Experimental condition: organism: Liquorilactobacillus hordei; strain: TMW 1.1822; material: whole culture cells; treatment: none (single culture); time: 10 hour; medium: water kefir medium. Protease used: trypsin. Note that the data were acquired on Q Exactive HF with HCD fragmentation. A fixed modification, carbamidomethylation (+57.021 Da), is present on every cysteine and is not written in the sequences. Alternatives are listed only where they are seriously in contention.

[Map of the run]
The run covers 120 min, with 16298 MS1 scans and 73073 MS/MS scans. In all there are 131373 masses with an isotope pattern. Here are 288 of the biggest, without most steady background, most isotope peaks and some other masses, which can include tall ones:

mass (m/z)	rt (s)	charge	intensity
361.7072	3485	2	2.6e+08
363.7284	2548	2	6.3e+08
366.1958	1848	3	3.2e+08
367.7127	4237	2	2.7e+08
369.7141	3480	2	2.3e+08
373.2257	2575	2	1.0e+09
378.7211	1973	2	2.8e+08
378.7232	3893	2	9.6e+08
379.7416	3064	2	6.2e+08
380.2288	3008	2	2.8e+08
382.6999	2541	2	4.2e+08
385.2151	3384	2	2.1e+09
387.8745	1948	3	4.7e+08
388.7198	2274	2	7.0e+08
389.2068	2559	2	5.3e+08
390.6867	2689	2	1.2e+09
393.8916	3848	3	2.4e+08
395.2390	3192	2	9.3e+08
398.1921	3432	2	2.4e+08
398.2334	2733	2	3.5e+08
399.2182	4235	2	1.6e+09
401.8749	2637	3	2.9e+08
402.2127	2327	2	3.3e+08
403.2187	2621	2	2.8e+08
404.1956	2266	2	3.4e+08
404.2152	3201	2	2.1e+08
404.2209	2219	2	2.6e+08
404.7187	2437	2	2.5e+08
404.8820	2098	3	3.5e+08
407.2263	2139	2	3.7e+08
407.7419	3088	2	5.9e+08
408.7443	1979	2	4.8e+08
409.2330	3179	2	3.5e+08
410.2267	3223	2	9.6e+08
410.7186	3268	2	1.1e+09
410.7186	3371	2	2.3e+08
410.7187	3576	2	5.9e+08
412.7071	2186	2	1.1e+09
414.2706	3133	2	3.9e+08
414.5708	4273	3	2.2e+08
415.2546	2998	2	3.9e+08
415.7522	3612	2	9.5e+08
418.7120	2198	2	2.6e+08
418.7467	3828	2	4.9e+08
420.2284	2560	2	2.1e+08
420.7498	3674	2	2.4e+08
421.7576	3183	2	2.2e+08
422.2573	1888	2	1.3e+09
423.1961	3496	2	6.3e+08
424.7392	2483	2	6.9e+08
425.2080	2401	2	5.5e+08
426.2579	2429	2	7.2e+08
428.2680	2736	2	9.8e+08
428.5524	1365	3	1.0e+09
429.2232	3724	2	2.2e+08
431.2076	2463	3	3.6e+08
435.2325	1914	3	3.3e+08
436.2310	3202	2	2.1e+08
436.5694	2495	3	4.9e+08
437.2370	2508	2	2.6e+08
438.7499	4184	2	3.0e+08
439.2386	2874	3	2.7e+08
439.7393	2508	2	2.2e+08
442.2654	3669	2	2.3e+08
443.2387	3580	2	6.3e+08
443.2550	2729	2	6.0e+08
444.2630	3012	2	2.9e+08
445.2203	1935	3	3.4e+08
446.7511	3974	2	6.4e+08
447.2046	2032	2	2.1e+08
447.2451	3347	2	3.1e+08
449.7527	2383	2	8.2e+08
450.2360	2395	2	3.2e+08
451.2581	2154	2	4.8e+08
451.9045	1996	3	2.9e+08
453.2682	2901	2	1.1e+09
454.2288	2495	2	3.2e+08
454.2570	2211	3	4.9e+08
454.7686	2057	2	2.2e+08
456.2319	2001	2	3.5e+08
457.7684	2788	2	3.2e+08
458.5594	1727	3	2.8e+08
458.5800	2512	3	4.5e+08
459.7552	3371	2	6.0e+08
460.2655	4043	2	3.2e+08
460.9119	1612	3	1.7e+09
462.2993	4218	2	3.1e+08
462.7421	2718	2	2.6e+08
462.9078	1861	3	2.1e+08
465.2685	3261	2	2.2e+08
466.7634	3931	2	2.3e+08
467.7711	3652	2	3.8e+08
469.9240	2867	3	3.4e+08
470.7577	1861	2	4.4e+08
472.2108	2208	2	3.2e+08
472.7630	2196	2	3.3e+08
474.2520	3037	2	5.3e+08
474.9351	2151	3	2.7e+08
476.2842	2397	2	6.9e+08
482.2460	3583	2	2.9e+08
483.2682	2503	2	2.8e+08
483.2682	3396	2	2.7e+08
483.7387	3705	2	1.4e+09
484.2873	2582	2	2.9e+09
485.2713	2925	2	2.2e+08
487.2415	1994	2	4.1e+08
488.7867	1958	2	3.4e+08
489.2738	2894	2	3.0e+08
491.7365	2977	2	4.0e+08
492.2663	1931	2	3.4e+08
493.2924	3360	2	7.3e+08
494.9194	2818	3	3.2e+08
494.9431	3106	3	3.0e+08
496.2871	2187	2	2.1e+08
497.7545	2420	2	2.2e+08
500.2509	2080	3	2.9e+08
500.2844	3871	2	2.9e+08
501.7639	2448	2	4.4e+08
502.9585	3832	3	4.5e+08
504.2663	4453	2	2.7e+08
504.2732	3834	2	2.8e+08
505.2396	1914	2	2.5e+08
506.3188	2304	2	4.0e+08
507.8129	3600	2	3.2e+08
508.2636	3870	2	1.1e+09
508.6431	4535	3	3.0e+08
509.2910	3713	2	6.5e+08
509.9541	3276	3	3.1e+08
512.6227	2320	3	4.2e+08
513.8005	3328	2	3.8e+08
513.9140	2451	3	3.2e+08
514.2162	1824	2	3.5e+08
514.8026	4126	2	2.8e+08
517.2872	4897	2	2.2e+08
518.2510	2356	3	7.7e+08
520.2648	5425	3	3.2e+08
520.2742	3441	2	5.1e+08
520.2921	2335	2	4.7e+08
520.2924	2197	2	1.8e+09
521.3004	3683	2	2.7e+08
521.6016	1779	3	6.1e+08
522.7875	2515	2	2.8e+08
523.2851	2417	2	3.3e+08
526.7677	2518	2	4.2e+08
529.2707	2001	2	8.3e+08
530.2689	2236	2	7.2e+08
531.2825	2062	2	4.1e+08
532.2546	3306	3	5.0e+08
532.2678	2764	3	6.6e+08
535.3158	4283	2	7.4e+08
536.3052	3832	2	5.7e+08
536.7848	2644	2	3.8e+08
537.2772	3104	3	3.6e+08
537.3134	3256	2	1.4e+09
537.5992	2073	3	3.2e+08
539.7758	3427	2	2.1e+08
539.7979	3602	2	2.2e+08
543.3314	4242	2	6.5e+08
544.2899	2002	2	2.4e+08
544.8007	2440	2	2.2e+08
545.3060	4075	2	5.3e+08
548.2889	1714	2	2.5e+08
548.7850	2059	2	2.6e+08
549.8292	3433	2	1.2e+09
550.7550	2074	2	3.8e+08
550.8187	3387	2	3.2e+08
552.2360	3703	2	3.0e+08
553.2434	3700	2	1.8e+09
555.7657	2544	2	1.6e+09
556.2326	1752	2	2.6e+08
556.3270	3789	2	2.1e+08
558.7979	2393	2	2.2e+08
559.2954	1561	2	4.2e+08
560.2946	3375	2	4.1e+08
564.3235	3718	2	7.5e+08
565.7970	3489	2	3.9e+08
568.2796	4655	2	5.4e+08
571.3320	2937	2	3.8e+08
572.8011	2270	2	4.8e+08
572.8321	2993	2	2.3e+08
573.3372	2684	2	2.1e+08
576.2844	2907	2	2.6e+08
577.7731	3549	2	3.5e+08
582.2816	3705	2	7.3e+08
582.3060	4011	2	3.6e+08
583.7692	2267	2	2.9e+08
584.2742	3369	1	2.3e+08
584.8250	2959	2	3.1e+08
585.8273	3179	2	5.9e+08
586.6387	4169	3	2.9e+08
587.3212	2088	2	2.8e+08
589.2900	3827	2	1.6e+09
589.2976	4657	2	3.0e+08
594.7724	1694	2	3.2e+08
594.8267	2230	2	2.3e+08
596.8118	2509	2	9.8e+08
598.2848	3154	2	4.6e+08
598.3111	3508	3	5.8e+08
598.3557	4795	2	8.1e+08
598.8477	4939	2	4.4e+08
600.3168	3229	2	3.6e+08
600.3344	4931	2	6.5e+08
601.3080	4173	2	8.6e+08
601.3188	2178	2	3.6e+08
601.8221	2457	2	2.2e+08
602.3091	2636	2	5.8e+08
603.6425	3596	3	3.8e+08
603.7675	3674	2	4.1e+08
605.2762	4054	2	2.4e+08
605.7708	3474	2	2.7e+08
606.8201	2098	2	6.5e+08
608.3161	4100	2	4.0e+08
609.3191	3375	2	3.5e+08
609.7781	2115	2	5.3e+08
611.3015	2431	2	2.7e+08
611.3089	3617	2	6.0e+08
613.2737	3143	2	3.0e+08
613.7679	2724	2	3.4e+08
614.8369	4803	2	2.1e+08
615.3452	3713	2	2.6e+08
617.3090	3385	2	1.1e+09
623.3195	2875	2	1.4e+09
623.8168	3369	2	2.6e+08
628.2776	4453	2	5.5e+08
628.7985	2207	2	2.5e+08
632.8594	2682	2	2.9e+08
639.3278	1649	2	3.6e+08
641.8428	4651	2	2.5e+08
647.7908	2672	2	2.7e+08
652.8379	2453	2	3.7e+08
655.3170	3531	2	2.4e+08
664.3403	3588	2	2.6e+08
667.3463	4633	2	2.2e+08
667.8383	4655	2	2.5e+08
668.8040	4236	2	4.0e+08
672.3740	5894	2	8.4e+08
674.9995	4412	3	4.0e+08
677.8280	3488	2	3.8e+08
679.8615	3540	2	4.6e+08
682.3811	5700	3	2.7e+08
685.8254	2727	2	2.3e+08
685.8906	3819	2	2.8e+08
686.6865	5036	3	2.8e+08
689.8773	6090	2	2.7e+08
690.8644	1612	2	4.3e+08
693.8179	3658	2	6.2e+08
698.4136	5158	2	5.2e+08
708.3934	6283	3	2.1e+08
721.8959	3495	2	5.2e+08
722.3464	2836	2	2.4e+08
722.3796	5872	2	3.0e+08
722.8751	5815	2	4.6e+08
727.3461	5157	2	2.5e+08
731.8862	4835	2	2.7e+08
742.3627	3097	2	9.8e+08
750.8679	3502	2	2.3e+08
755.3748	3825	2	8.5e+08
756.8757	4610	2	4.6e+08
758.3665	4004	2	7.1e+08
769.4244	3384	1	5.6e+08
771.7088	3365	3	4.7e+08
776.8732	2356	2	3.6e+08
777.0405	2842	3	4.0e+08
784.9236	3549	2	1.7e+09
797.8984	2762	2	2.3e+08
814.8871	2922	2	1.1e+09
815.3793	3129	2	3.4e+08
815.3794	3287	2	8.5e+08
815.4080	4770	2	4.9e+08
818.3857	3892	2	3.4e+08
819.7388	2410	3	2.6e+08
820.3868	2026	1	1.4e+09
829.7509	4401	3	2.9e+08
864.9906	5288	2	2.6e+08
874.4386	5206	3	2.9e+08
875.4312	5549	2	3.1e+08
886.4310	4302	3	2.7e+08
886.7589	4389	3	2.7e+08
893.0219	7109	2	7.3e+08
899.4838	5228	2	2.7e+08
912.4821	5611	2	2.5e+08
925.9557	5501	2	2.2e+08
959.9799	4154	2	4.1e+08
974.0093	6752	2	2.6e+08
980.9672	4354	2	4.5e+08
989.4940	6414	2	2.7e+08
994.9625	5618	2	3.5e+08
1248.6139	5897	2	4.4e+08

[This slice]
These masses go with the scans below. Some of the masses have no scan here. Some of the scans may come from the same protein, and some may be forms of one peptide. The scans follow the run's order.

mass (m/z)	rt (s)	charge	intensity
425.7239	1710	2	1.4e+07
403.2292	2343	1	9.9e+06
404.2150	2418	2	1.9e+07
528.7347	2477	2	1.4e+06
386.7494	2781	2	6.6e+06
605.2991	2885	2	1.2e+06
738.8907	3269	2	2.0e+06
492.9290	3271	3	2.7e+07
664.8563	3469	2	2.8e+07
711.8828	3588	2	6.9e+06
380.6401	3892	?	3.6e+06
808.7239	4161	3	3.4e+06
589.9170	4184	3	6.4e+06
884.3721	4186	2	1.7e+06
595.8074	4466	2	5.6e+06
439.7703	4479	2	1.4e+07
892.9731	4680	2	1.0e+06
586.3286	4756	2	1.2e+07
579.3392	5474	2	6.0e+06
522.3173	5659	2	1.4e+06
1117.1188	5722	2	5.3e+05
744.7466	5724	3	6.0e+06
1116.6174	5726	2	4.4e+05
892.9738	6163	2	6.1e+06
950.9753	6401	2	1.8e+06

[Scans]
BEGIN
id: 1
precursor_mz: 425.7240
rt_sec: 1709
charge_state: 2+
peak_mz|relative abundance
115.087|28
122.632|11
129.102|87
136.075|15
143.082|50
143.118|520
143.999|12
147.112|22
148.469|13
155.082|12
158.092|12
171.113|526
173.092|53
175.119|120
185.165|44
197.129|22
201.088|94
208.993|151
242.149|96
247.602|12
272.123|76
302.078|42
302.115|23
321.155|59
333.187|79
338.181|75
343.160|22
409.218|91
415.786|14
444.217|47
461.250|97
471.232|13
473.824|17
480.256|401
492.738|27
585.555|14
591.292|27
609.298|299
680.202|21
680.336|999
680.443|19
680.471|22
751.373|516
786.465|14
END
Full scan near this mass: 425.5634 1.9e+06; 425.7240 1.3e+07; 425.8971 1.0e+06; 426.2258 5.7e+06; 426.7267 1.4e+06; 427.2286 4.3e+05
Top hit: VAAEAAYR [99%]
From: cysteine-S-conjugate beta-lyase (BSQ49_09950, A0A3S6QQV0, Liquorilactobacillus hordei)
Annotation: 115.087: internal-AA-CO, 136.075: immonium Y, 143.082: internal-AA, 143.118: a2, 158.092: y1-NH3, 171.113: b2, 173.092: internal-AE-CO, 175.119: y1, 201.088: internal-AE, 242.149: b3, 272.123: internal-AAE, 321.155: y2-NH3, 338.181: y2, 343.160: internal-AAEA, 409.218: y3, 480.256: y4, 591.292: y5-H2O, 609.298: y5, 680.336: y6, 751.373: y7

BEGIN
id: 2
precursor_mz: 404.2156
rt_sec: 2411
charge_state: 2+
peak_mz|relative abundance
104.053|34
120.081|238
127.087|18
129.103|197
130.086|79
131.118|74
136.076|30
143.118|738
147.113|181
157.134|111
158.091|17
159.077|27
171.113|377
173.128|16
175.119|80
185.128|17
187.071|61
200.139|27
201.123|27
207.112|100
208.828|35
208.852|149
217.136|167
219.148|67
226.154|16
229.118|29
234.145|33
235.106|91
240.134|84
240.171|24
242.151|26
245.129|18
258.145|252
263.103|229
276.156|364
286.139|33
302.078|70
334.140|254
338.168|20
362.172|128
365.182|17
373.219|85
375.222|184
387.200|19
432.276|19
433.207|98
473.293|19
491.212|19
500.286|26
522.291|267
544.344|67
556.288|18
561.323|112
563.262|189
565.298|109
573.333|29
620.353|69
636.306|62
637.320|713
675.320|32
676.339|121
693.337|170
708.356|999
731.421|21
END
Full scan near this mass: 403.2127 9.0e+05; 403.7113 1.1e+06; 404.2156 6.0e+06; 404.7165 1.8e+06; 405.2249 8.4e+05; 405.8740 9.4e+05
Top hit: VADFVEK [99%]
From: cysteine-S-conjugate beta-lyase (BSQ49_09950, A0A3S6QQV0, Liquorilactobacillus hordei)
Annotation: 120.081: immonium F, 129.103: y1-H2O, 130.086: y1-NH3, 143.118: a2, 147.113: y1, 159.077: internal-AD-CO, 171.113: b2, 187.071: internal-AD, 201.123: internal-VE-CO, 229.118: internal-VE, 235.106: internal-DF-CO, 258.145: a3, 263.103: internal-DF, 276.156: y2, 286.139: b3, 334.140: internal-ADF, 362.172: internal-DFV, 375.222: y3, 433.207: b4, 491.212: internal-DFVE, 522.291: y4, 637.320: y5, 708.356: y6

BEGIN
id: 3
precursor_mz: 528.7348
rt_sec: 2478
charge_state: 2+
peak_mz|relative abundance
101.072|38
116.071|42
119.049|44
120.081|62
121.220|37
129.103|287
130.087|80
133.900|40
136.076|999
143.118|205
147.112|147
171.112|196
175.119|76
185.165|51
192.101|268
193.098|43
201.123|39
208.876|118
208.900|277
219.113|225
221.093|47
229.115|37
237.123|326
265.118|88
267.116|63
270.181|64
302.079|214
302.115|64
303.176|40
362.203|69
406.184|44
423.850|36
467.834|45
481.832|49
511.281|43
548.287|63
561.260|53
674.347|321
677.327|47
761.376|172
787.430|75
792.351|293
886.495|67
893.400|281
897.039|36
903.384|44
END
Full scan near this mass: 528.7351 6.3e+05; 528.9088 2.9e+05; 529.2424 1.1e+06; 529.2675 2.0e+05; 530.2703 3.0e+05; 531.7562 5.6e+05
Top hit: YTDEWNTK [99%]
From: Lipase (BSQ49_06325, A0A3S6QXJ9, Liquorilactobacillus hordei)
Annotation: 129.103: y1-H2O, 130.087: y1-NH3, 136.076: immonium Y, 147.112: y1, 237.123: a2, 265.118: b2, 362.203: y3, 548.287: y4, 677.327: y5, 792.351: y6, 893.400: y7

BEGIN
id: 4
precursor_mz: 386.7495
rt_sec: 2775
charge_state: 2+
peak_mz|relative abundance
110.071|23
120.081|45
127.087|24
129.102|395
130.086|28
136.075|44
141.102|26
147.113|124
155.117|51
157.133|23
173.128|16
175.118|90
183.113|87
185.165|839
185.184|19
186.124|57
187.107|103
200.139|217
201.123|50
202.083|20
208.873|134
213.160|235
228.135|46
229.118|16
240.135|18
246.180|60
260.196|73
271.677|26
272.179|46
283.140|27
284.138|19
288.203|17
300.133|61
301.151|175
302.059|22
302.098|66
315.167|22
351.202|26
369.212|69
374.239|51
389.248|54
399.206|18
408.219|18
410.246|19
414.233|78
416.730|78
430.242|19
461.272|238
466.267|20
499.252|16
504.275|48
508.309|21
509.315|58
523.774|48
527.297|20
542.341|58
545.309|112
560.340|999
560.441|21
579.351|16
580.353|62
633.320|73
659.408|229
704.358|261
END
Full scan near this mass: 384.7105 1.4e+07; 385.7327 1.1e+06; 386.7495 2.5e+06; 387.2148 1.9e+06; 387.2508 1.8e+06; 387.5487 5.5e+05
Top hit: LVVSNLK [99%]
From: cysteine-S-conjugate beta-lyase (BSQ49_09950, A0A3S6QQV0, Liquorilactobacillus hordei)
Annotation: 129.102: y1-H2O, 130.086: y1-NH3, 147.113: y1, 185.165: a2, 187.107: internal-VS, 200.139: internal-NL-CO, 202.083: internal-SN, 213.160: b2, 228.135: internal-NL, 260.196: y2, 283.140: internal-VSN-H2O, 301.151: internal-VSN, 315.167: internal-SNL, 374.239: y3, 414.233: internal-VSNL, 461.272: y4, 560.340: y5, 659.408: y6
Probably co-isolated: IDVKAEDTLR, 3+, precursor 387.21. Ions: 175.118: y1, 229.118: b2, 288.203: y2, 389.248: y3, 504.275: y4, 633.320: y5, 704.358: y6

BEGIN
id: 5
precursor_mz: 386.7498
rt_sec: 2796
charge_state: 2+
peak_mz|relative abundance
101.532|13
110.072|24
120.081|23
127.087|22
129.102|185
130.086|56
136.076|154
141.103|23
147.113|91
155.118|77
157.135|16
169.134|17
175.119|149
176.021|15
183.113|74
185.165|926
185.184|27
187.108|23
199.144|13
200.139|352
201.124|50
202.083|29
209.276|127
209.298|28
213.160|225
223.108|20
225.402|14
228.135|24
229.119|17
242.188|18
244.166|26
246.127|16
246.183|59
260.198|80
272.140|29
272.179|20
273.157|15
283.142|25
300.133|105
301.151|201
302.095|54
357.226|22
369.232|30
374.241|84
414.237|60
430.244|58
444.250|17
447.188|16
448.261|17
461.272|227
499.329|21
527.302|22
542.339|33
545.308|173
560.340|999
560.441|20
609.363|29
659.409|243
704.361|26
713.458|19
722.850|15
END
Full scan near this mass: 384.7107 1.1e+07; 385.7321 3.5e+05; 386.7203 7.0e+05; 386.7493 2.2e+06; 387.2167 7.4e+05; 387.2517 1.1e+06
The same precursor as scan 4 and at about the same time. Shared peaks include scan 4's b2, y1, y2, y3, y4, y5 and y6.
Top hit: LVVSNLK [99%]
From: cysteine-S-conjugate beta-lyase (BSQ49_09950, A0A3S6QQV0, Liquorilactobacillus hordei)
Annotation: 129.102: y1-H2O, 130.086: y1-NH3, 147.113: y1, 185.165: a2, 187.108: internal-VS, 199.144: internal-VV, 200.139: internal-NL-CO, 202.083: internal-SN, 213.160: b2, 228.135: internal-NL, 242.188: y2-H2O, 260.198: y2, 283.142: internal-VSN-H2O, 301.151: internal-VSN, 374.241: y3, 414.237: internal-VSNL, 444.250: y4-NH3, 461.272: y4, 560.340: y5, 609.363: b6-NH3, 659.409: y6

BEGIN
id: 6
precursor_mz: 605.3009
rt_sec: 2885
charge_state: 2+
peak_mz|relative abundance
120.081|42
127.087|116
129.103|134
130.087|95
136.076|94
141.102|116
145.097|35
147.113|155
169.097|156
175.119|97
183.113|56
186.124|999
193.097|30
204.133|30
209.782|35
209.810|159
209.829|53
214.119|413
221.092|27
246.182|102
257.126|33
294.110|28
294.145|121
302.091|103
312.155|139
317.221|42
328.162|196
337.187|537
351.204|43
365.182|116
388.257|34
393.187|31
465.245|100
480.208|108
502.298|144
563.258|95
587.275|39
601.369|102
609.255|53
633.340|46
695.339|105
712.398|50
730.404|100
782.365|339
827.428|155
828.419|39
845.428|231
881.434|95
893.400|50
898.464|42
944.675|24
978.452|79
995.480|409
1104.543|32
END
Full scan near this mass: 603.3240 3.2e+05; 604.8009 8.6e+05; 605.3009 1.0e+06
Top hit: NVNVSTENFGK selected as M+1 [99%]
From: Lipase (BSQ49_06325, A0A3S6QXJ9, Liquorilactobacillus hordei)
Annotation: 120.081: immonium F, 129.103: y1-H2O, 130.087: y1-NH3, 147.113: y1, 186.124: a2, 204.133: y2, 214.119: b2, 328.162: b3, 351.204: y3, 465.245: y4, 695.339: y6, 782.365: y7, 881.434: y8, 978.452: y9-NH3, 995.480: y9

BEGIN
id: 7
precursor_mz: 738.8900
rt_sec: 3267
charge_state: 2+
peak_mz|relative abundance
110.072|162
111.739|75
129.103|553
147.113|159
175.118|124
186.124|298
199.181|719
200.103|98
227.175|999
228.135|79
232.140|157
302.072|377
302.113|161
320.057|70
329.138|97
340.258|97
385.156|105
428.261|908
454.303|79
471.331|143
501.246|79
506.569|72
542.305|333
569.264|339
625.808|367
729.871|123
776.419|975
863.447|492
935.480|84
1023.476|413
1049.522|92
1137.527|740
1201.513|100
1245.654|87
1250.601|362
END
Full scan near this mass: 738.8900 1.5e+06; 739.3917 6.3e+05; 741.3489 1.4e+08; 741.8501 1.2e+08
Top hit: LLINCSPHNPVGR [99%]
From: cysteine-S-conjugate beta-lyase (BSQ49_09950, A0A3S6QQV0, Liquorilactobacillus hordei)
Annotation: 110.072: immonium H, 175.118: y1, 199.181: a2, 227.175: b2, 228.135: internal-IN, 232.140: y2, 340.258: b3, 428.261: y4, 454.303: b4, 501.246: internal-LINC, 542.305: y5, 569.264: y10²⁺, 625.808: y11²⁺, 776.419: y7, 863.447: y8, 935.480: b8, 1023.476: y9, 1049.522: b9, 1137.527: y10, 1245.654: b11, 1250.601: y11

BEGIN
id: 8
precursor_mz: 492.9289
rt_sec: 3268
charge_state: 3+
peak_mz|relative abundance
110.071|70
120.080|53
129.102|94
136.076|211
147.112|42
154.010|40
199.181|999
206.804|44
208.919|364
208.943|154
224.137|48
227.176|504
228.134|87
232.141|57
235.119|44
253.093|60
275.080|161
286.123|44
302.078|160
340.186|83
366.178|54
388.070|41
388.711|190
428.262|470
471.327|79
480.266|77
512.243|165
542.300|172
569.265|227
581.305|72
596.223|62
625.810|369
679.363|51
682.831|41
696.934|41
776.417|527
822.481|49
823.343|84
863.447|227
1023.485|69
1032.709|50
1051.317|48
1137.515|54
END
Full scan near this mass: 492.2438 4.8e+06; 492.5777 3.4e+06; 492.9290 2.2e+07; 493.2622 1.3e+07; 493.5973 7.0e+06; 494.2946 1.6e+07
Same neutral mass as scan 7, in a different charge state and at about the same time. Recurring here: that scan's y4, y5, y7, y8, y9, y10, y10²⁺ and y11²⁺.
Top hit: LLINCSPHNPVGR [99%]
From: cysteine-S-conjugate beta-lyase (BSQ49_09950, A0A3S6QQV0, Liquorilactobacillus hordei)
Annotation: 110.071: immonium H, 199.181: a2, 227.176: b2, 228.134: internal-IN, 232.141: y2, 235.119: internal-PH, 275.080: internal-NC, 340.186: y6²⁺, 388.711: y7²⁺, 428.262: y4, 512.243: y9²⁺, 542.300: y5, 569.265: y10²⁺, 625.810: y11²⁺, 679.363: y6, 776.417: y7, 863.447: y8, 1023.485: y9, 1137.515: y10

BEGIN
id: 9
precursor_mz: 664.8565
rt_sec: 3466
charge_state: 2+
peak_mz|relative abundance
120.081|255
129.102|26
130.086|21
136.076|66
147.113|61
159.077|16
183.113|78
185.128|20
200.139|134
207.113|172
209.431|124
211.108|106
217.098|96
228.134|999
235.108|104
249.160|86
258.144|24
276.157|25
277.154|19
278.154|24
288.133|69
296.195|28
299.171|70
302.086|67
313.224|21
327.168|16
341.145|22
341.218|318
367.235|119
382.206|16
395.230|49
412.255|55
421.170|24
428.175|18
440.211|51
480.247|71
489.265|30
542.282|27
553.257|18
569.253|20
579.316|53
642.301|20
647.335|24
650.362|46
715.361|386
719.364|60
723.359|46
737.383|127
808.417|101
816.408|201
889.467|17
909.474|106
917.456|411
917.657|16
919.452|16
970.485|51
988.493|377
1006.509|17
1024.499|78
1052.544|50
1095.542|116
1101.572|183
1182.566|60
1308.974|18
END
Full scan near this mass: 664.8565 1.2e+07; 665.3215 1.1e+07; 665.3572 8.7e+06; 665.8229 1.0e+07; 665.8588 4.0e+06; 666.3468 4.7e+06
Top hit: LNLATTPENVEK [99%]
From: cysteine-S-conjugate beta-lyase (BSQ49_09950, A0A3S6QQV0, Liquorilactobacillus hordei)
Annotation: 129.102: y1-H2O, 130.086: y1-NH3, 147.113: y1, 185.128: internal-LA, 200.139: a2, 211.108: b2-NH3, 228.134: b2, 258.144: y2-H2O, 276.157: y2, 299.171: internal-NLA, 313.224: a3, 341.145: internal-PEN, 341.218: b3, 395.230: b4-NH3, 412.255: b4, 440.211: internal-PENV, 489.265: y4, 542.282: y10-H2O²⁺, 569.253: internal-PENVE, 715.361: y6, 816.408: y7, 917.456: y8, 970.485: y9-H2O, 988.493: y9, 1101.572: y10

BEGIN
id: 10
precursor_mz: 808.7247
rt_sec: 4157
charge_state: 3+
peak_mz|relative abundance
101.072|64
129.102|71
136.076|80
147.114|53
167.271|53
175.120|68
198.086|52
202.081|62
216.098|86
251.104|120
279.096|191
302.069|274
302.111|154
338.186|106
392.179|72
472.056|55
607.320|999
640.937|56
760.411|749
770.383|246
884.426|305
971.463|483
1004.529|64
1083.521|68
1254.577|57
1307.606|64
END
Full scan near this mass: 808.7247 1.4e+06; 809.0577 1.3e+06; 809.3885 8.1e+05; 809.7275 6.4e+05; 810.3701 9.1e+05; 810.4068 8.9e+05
Top hit: not identified

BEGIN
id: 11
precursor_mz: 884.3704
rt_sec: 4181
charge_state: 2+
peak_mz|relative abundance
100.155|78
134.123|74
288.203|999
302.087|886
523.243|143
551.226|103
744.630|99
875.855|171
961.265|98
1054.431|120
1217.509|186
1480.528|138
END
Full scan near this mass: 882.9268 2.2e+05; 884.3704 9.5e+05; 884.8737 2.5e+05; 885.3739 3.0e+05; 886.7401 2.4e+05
Top hit: NNQGHYEMDFEDIR [60%]
From: cysteine-S-conjugate beta-lyase (BSQ49_09950, A0A3S6QQV0, Liquorilactobacillus hordei), if the peptide is right
Annotation: 288.203: y2, 551.226: b5, 875.855: p-NH3²⁺, 1054.431: y8, 1217.509: y9, 1480.528: b12

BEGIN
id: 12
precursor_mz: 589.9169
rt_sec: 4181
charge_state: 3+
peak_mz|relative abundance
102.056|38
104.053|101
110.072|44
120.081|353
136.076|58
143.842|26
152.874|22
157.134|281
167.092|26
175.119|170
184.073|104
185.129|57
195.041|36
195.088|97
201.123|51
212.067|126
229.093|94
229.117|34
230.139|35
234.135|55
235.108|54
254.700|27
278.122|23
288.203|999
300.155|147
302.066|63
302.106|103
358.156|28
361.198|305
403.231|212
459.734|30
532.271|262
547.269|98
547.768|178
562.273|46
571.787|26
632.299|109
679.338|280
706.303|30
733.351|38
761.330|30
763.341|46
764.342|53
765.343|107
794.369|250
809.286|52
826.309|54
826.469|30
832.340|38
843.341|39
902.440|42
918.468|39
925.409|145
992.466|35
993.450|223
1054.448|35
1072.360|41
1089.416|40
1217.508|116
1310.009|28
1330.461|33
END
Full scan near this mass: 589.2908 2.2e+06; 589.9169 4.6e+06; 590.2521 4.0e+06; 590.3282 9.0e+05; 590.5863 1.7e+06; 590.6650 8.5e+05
Top hit: NNQGHYEMDFEDIR [99%]
From: cysteine-S-conjugate beta-lyase (BSQ49_09950, A0A3S6QQV0, Liquorilactobacillus hordei)
Annotation: 102.056: immonium E, 104.053: immonium M, 110.072: immonium H, 120.081: immonium F, 136.076: immonium Y, 167.092: internal-GH-CO, 175.119: y1, 195.088: internal-GH, 201.123: internal-DI-CO, 212.067: b2-NH3, 229.093: b2, 229.117: internal-DI, 288.203: y2, 403.231: y3, 532.271: y4, 679.338: y5, 706.303: y11²⁺, 761.330: y12-H2O²⁺, 794.369: y6, 826.309: b7-NH3, 843.341: b7, 925.409: y7, 1054.448: y8, 1072.360: b9-NH3, 1089.416: b9, 1217.508: y9

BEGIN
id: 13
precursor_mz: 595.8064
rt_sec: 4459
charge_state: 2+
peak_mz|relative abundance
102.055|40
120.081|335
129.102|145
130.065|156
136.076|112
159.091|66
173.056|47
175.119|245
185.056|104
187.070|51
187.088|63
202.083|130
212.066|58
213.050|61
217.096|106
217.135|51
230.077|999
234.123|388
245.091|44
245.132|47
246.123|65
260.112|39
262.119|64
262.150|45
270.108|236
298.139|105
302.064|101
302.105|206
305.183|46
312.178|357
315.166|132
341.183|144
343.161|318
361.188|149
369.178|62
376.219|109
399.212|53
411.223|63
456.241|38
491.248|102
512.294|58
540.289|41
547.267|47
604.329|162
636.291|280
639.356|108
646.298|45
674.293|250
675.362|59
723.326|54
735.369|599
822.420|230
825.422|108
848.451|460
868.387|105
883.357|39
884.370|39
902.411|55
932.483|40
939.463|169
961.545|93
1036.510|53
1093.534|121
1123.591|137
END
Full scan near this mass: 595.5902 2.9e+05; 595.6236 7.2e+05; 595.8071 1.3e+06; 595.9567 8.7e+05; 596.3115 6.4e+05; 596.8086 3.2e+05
Top hit: DNIIMLDAASK [99%]
From: cysteine-S-conjugate beta-lyase (BSQ49_09950, A0A3S6QQV0, Liquorilactobacillus hordei)
Annotation: 129.102: y1-H2O, 202.083: a2, 212.066: b2-H2O, 213.050: b2-NH3, 230.077: b2, 246.123: y5²⁺, 305.183: y3, 315.166: a3, 343.161: b3, 376.219: y4, 456.241: b4, 491.248: y5, 604.329: y6, 735.369: y7, 848.451: y8, 939.463: b9-H2O, 961.545: y9
Probably co-isolated: NFDGEVALNGEVLDHR, 3+, precursor 595.62. Ions: 175.119: y1, 262.119: b2, 312.178: y2, 540.289: y4, 639.356: y5, 825.422: y7, 1123.591: y10

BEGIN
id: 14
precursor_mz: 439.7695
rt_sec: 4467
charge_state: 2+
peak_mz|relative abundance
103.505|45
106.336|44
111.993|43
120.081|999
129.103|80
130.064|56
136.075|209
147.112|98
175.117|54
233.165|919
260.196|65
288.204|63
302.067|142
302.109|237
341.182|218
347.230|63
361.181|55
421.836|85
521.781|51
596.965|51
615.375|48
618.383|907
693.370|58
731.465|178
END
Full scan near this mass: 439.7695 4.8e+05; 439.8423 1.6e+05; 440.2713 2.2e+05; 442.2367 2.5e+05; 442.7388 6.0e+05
Top hit: FISALSIK [85%]
From: cysteine-S-conjugate beta-lyase (BSQ49_09950, A0A3S6QQV0, Liquorilactobacillus hordei)
Annotation: 120.081: immonium F, 129.103: y1-H2O, 147.112: y1, 233.165: a2, 260.196: y2, 347.230: y3, 618.383: y6, 731.465: y7

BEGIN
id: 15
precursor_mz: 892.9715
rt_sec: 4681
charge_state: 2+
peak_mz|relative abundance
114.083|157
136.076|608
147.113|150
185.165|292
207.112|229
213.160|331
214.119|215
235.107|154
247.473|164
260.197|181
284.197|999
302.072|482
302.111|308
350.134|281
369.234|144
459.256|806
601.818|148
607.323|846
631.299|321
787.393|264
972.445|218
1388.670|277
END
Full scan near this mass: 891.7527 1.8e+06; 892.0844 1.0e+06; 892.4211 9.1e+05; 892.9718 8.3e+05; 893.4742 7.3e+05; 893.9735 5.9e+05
Top hit: LVALGDSLTQGVGDPTNK [90%]
From: Lipase (BSQ49_06325, A0A3S6QXJ9, Liquorilactobacillus hordei)
Annotation: 147.113: y1, 185.165: a2, 213.160: b2, 214.119: internal-GVG, 284.197: b3, 459.256: y4, 631.299: y6, 787.393: y8, 1388.670: y14

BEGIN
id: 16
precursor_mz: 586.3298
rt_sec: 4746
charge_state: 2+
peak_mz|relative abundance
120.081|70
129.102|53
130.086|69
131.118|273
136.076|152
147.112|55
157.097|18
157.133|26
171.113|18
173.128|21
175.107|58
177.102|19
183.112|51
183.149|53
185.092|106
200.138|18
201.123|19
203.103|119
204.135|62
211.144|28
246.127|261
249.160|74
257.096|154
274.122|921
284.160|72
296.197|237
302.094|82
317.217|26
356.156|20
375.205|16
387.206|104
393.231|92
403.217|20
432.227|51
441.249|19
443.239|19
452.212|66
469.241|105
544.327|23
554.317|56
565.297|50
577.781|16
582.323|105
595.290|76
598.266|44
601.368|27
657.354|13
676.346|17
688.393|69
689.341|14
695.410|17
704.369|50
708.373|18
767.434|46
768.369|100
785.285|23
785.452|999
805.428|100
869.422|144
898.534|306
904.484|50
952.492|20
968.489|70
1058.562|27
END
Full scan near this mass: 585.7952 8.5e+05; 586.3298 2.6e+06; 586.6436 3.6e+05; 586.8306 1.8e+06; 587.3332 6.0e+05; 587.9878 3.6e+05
Top hit: LCLPSGNLIGK [99%]
From: cysteine-S-conjugate beta-lyase (BSQ49_09950, A0A3S6QQV0, Liquorilactobacillus hordei)
Annotation: 129.102: y1-H2O, 130.086: y1-NH3, 147.112: y1, 157.097: internal-PS-CO, 171.113: internal-IG, 183.149: internal-LP-CO, 185.092: internal-PS, 204.135: y2, 211.144: internal-LP, 246.127: a2, 274.122: b2, 317.217: y3, 356.156: internal-PSGN, 387.206: b3, 393.231: y8²⁺, 441.249: y9-NH3²⁺, 469.241: internal-PSGNL, 582.323: internal-PSGNLI, 601.368: y6, 688.393: y7, 767.434: y8-H2O, 785.452: y8, 898.534: y9, 1058.562: y10

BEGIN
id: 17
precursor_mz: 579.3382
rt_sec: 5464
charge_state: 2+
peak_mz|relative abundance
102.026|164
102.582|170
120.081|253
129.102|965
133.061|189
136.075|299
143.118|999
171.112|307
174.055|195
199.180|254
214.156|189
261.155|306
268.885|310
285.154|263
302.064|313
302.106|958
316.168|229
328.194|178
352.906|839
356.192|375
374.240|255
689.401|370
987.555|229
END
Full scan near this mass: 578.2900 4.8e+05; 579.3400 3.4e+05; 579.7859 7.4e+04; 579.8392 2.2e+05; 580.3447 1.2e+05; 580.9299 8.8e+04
Top hit: AVNAILMALKN [99%]
From: cysteine-S-conjugate beta-lyase (BSQ49_09950, A0A3S6QQV0, Liquorilactobacillus hordei)
Annotation: 133.061: y1, 143.118: a2, 171.112: b2, 261.155: y2, 285.154: b3, 316.168: internal-LMA, 356.192: b4, 374.240: y3, 689.401: y6, 987.555: y9

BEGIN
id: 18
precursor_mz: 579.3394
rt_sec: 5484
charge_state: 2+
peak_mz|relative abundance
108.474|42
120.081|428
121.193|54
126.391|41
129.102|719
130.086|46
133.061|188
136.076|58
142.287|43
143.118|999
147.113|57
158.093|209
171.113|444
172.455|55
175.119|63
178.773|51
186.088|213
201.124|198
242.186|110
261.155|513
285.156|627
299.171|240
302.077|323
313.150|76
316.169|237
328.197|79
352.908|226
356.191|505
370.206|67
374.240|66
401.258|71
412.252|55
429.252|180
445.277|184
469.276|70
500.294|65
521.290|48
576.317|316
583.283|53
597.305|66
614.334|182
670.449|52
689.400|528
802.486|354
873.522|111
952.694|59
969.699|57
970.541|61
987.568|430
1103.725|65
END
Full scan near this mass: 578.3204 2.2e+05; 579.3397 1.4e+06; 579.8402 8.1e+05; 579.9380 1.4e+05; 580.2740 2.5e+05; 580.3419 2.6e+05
Same precursor as scan 17 and at about the same time. The peaks in common include scan 17's b2, b3, b4, y1, y2, y3, y6 and y9.
Top hit: AVNAILMALKN [99%]
From: cysteine-S-conjugate beta-lyase (BSQ49_09950, A0A3S6QQV0, Liquorilactobacillus hordei)
Annotation: 133.061: y1, 143.118: a2, 158.093: internal-NA-CO, 171.113: b2, 186.088: internal-NA, 242.186: internal-LK, 261.155: y2, 285.156: b3, 299.171: internal-NAI, 316.169: internal-LMA, 328.197: a4, 356.191: b4, 374.240: y3, 429.252: internal-AILM, 445.277: y4, 469.276: b5, 576.317: y5, 689.400: y6, 802.486: y7, 873.522: y8, 970.541: y9-NH3, 987.568: y9

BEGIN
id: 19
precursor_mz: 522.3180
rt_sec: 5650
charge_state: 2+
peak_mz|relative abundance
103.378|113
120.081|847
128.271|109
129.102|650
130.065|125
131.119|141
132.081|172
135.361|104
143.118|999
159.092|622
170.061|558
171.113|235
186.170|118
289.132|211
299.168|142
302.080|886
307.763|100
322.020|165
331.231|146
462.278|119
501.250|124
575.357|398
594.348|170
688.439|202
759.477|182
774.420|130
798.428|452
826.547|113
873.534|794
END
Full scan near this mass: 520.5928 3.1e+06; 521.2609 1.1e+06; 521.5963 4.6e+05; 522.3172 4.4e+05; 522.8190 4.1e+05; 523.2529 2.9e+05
Compared with scan 17, this peptide measures about 114.04 Da lighter. Recurring here: that scan's b2. Shifted by that mass: that scan's y6 to 575.357 (y5 here), y9 to 873.534 (y8 here).
Top hit: AVNAILMALK [99%]
From: cysteine-S-conjugate beta-lyase (BSQ49_09950, A0A3S6QQV0, Liquorilactobacillus hordei)
Annotation: 129.102: y1-H2O, 143.118: a2, 171.113: b2, 299.168: internal-NAI, 331.231: y3, 462.278: y4, 575.357: y5, 688.439: y6, 759.477: y7, 873.534: y8

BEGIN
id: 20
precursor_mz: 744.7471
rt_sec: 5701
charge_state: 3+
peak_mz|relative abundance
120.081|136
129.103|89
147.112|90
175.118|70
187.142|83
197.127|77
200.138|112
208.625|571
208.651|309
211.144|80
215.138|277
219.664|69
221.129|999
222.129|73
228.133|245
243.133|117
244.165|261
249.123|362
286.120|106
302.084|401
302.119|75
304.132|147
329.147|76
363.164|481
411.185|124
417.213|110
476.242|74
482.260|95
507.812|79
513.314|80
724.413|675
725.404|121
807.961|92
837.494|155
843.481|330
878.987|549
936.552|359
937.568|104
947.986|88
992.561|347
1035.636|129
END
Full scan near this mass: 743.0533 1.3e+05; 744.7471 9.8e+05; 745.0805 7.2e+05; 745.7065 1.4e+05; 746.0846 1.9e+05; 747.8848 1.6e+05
Top hit: TFNLAALQNSHVVIPNPQIR [99%]
From: cysteine-S-conjugate beta-lyase (BSQ49_09950, A0A3S6QQV0, Liquorilactobacillus hordei)
Annotation: 120.081: immonium F, 175.118: y1, 200.138: internal-NL-CO, 211.144: internal-IP, 221.129: a2, 228.133: internal-NL, 249.123: b2, 363.164: b3, 476.242: b4, 513.314: y4, 724.413: y6, 807.961: y14²⁺, 837.494: y7, 843.481: y15²⁺, 878.987: y16²⁺, 936.552: y8, 992.561: y18²⁺, 1035.636: y9

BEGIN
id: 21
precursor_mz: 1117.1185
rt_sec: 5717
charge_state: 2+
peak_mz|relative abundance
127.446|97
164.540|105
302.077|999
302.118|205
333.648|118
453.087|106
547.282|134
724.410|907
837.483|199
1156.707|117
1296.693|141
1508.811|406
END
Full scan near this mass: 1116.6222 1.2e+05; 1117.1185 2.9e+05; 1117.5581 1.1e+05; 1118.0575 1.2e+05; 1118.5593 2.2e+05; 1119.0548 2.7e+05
Top hit: TFNLAALQNSHVVIPNPQIR selected as M+1 [60%]
From: cysteine-S-conjugate beta-lyase (BSQ49_09950, A0A3S6QQV0, Liquorilactobacillus hordei), if the peptide is right
Annotation: 547.282: b5, 724.410: y6, 837.483: y7, 1296.693: b12, 1508.811: b14

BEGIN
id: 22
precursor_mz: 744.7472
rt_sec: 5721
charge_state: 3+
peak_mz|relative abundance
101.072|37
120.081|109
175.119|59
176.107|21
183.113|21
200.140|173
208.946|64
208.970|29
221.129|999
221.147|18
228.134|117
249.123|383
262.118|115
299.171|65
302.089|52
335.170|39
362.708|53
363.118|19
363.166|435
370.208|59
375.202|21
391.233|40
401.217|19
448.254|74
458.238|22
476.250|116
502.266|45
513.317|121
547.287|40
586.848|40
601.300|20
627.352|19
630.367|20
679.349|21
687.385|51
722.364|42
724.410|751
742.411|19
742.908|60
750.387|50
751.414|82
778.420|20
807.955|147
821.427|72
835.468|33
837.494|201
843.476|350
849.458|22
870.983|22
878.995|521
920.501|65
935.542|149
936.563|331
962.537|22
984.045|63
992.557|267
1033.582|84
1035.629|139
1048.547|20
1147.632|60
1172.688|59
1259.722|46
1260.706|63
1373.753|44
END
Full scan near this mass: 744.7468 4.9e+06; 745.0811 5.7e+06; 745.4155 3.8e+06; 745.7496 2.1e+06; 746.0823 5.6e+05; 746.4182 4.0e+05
The same precursor as scan 20 and at about the same time. Recurring here: scan 20's y6, y7, y8, y9, y14²⁺, y15²⁺, y16²⁺ and y18²⁺.
Top hit: TFNLAALQNSHVVIPNPQIR [99%]
From: cysteine-S-conjugate beta-lyase (BSQ49_09950, A0A3S6QQV0, Liquorilactobacillus hordei)
Annotation: 101.072: immonium Q, 120.081: immonium F, 175.119: y1, 200.140: internal-NL-CO, 221.129: a2, 228.134: internal-NL, 249.123: b2, 262.118: internal-FN, 299.171: internal-NLA, 335.170: a3, 362.708: y6²⁺, 363.166: b3, 370.208: internal-NLAA, 375.202: internal-FNL, 448.254: a4, 458.238: b4-H2O, 476.250: b4, 513.317: y4, 547.287: b5, 586.848: y10²⁺, 601.300: b6-NH3, 627.352: y5, 630.367: y11²⁺, 687.385: y12²⁺, 724.410: y6, 742.411: y13-H2O²⁺, 742.908: y13-NH3²⁺, 751.414: y13²⁺, 807.955: y14²⁺, 837.494: y7, 843.476: y15²⁺, 878.995: y16²⁺, 935.542: y17²⁺, 936.563: y8, 984.045: y18-NH3²⁺, 992.557: y18²⁺, 1035.629: y9, 1172.688: y10, 1259.722: y11, 1373.753: y12

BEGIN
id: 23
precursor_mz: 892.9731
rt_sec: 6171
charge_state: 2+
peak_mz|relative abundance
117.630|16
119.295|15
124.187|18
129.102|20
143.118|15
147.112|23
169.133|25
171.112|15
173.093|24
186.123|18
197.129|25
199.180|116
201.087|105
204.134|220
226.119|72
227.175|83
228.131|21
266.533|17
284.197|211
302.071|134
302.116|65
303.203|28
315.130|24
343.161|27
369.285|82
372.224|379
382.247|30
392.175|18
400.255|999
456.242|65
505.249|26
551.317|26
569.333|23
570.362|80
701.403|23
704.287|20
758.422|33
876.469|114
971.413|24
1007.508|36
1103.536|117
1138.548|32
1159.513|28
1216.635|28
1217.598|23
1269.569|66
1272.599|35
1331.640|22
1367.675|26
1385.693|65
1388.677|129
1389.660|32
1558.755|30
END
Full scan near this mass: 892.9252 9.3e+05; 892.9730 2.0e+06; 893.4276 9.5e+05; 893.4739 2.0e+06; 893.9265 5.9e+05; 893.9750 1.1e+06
Same precursor as scan 15, but 25 min later. The peaks in common include that scan's b3, y1 and y14.
Top hit: LVALGDSLTQGVGDPTNK [85%]
From: Lipase (BSQ49_06325, A0A3S6QXJ9, Liquorilactobacillus hordei)
Annotation: 129.102: y1-H2O, 147.112: y1, 284.197: b3, 551.317: b6-H2O, 569.333: b6, 1216.635: y12, 1331.640: y13, 1388.677: y14

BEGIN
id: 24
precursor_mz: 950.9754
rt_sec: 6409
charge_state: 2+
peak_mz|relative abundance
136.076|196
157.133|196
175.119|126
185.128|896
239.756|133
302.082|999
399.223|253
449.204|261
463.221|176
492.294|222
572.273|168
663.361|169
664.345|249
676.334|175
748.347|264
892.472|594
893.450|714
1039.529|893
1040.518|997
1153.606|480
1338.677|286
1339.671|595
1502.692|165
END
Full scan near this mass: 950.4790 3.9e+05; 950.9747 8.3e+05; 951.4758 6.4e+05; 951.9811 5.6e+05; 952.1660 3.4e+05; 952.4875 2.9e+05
Top hit: IAVDYGEIFGTAGN(+0.98)GFIR [95%]
From: cysteine-S-conjugate beta-lyase (BSQ49_09950, A0A3S6QQV0, Liquorilactobacillus hordei)
Annotation: 136.076: immonium Y, 157.133: a2, 175.119: y1, 185.128: b2, 399.223: b4, 449.204: internal-AVDY, 463.221: internal-YGEI, 492.294: y4, 664.345: y6, 748.347: b7, 893.450: y9, 1040.518: y10, 1153.606: y11, 1339.671: y13

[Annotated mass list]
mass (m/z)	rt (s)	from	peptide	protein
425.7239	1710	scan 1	VAAEAAYR	cysteine-S-conjugate beta-lyase (A0A3S6QQV0)
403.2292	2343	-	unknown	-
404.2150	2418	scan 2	VADFVEK	cysteine-S-conjugate beta-lyase (A0A3S6QQV0)
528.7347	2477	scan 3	YTDEWNTK	Lipase (A0A3S6QXJ9)
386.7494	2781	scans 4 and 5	LVVSNLK	cysteine-S-conjugate beta-lyase (A0A3S6QQV0)
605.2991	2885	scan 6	NVNVSTENFGK selected as M+1	Lipase (A0A3S6QXJ9)
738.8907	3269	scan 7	LLINCSPHNPVGR	cysteine-S-conjugate beta-lyase (A0A3S6QQV0)
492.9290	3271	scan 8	LLINCSPHNPVGR	cysteine-S-conjugate beta-lyase (A0A3S6QQV0)
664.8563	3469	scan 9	LNLATTPENVEK	cysteine-S-conjugate beta-lyase (A0A3S6QQV0)
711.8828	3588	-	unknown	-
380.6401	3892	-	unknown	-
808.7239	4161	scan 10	unknown	-
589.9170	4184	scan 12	NNQGHYEMDFEDIR	cysteine-S-conjugate beta-lyase (A0A3S6QQV0)
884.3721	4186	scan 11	NNQGHYEMDFEDIR (uncertain)	cysteine-S-conjugate beta-lyase (A0A3S6QQV0), if the peptide is right
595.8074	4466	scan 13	DNIIMLDAASK	cysteine-S-conjugate beta-lyase (A0A3S6QQV0)
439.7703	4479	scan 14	FISALSIK	cysteine-S-conjugate beta-lyase (A0A3S6QQV0)
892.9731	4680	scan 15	LVALGDSLTQGVGDPTNK	Lipase (A0A3S6QXJ9)
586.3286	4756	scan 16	LCLPSGNLIGK	cysteine-S-conjugate beta-lyase (A0A3S6QQV0)
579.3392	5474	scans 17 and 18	AVNAILMALKN	cysteine-S-conjugate beta-lyase (A0A3S6QQV0)
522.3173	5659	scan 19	AVNAILMALK	cysteine-S-conjugate beta-lyase (A0A3S6QQV0)
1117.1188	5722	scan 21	TFNLAALQNSHVVIPNPQIR selected as M+1 (uncertain)	cysteine-S-conjugate beta-lyase (A0A3S6QQV0), if the peptide is right
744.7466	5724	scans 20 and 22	TFNLAALQNSHVVIPNPQIR	cysteine-S-conjugate beta-lyase (A0A3S6QQV0)
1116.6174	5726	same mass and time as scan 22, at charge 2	TFNLAALQNSHVVIPNPQIR	cysteine-S-conjugate beta-lyase (A0A3S6QQV0)
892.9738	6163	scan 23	LVALGDSLTQGVGDPTNK	Lipase (A0A3S6QXJ9)
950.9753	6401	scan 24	IAVDYGEIFGTAGN(+0.98)GFIR	cysteine-S-conjugate beta-lyase (A0A3S6QQV0)

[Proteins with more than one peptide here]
- Scans 1, 2, 4, 5, 7, 8, 9, 12, 13, 14, 16, 17, 18, 19, 20, 22 and 24: 13 peptides of cysteine-S-conjugate beta-lyase (BSQ49_09950, A0A3S6QQV0, Liquorilactobacillus hordei). These scans cover residues 3-9, 138-158, 168-180, 217-224, 230-260, 270-288 and 353-393 of its 393 residues. Scans 11 and 21 may belong here too.
- Scans 3, 6, 15 and 23: 3 peptides of Lipase (BSQ49_06325, A0A3S6QXJ9, Liquorilactobacillus hordei). These scans cover residues 60-77, 93-103 and 209-216 of its 315 residues.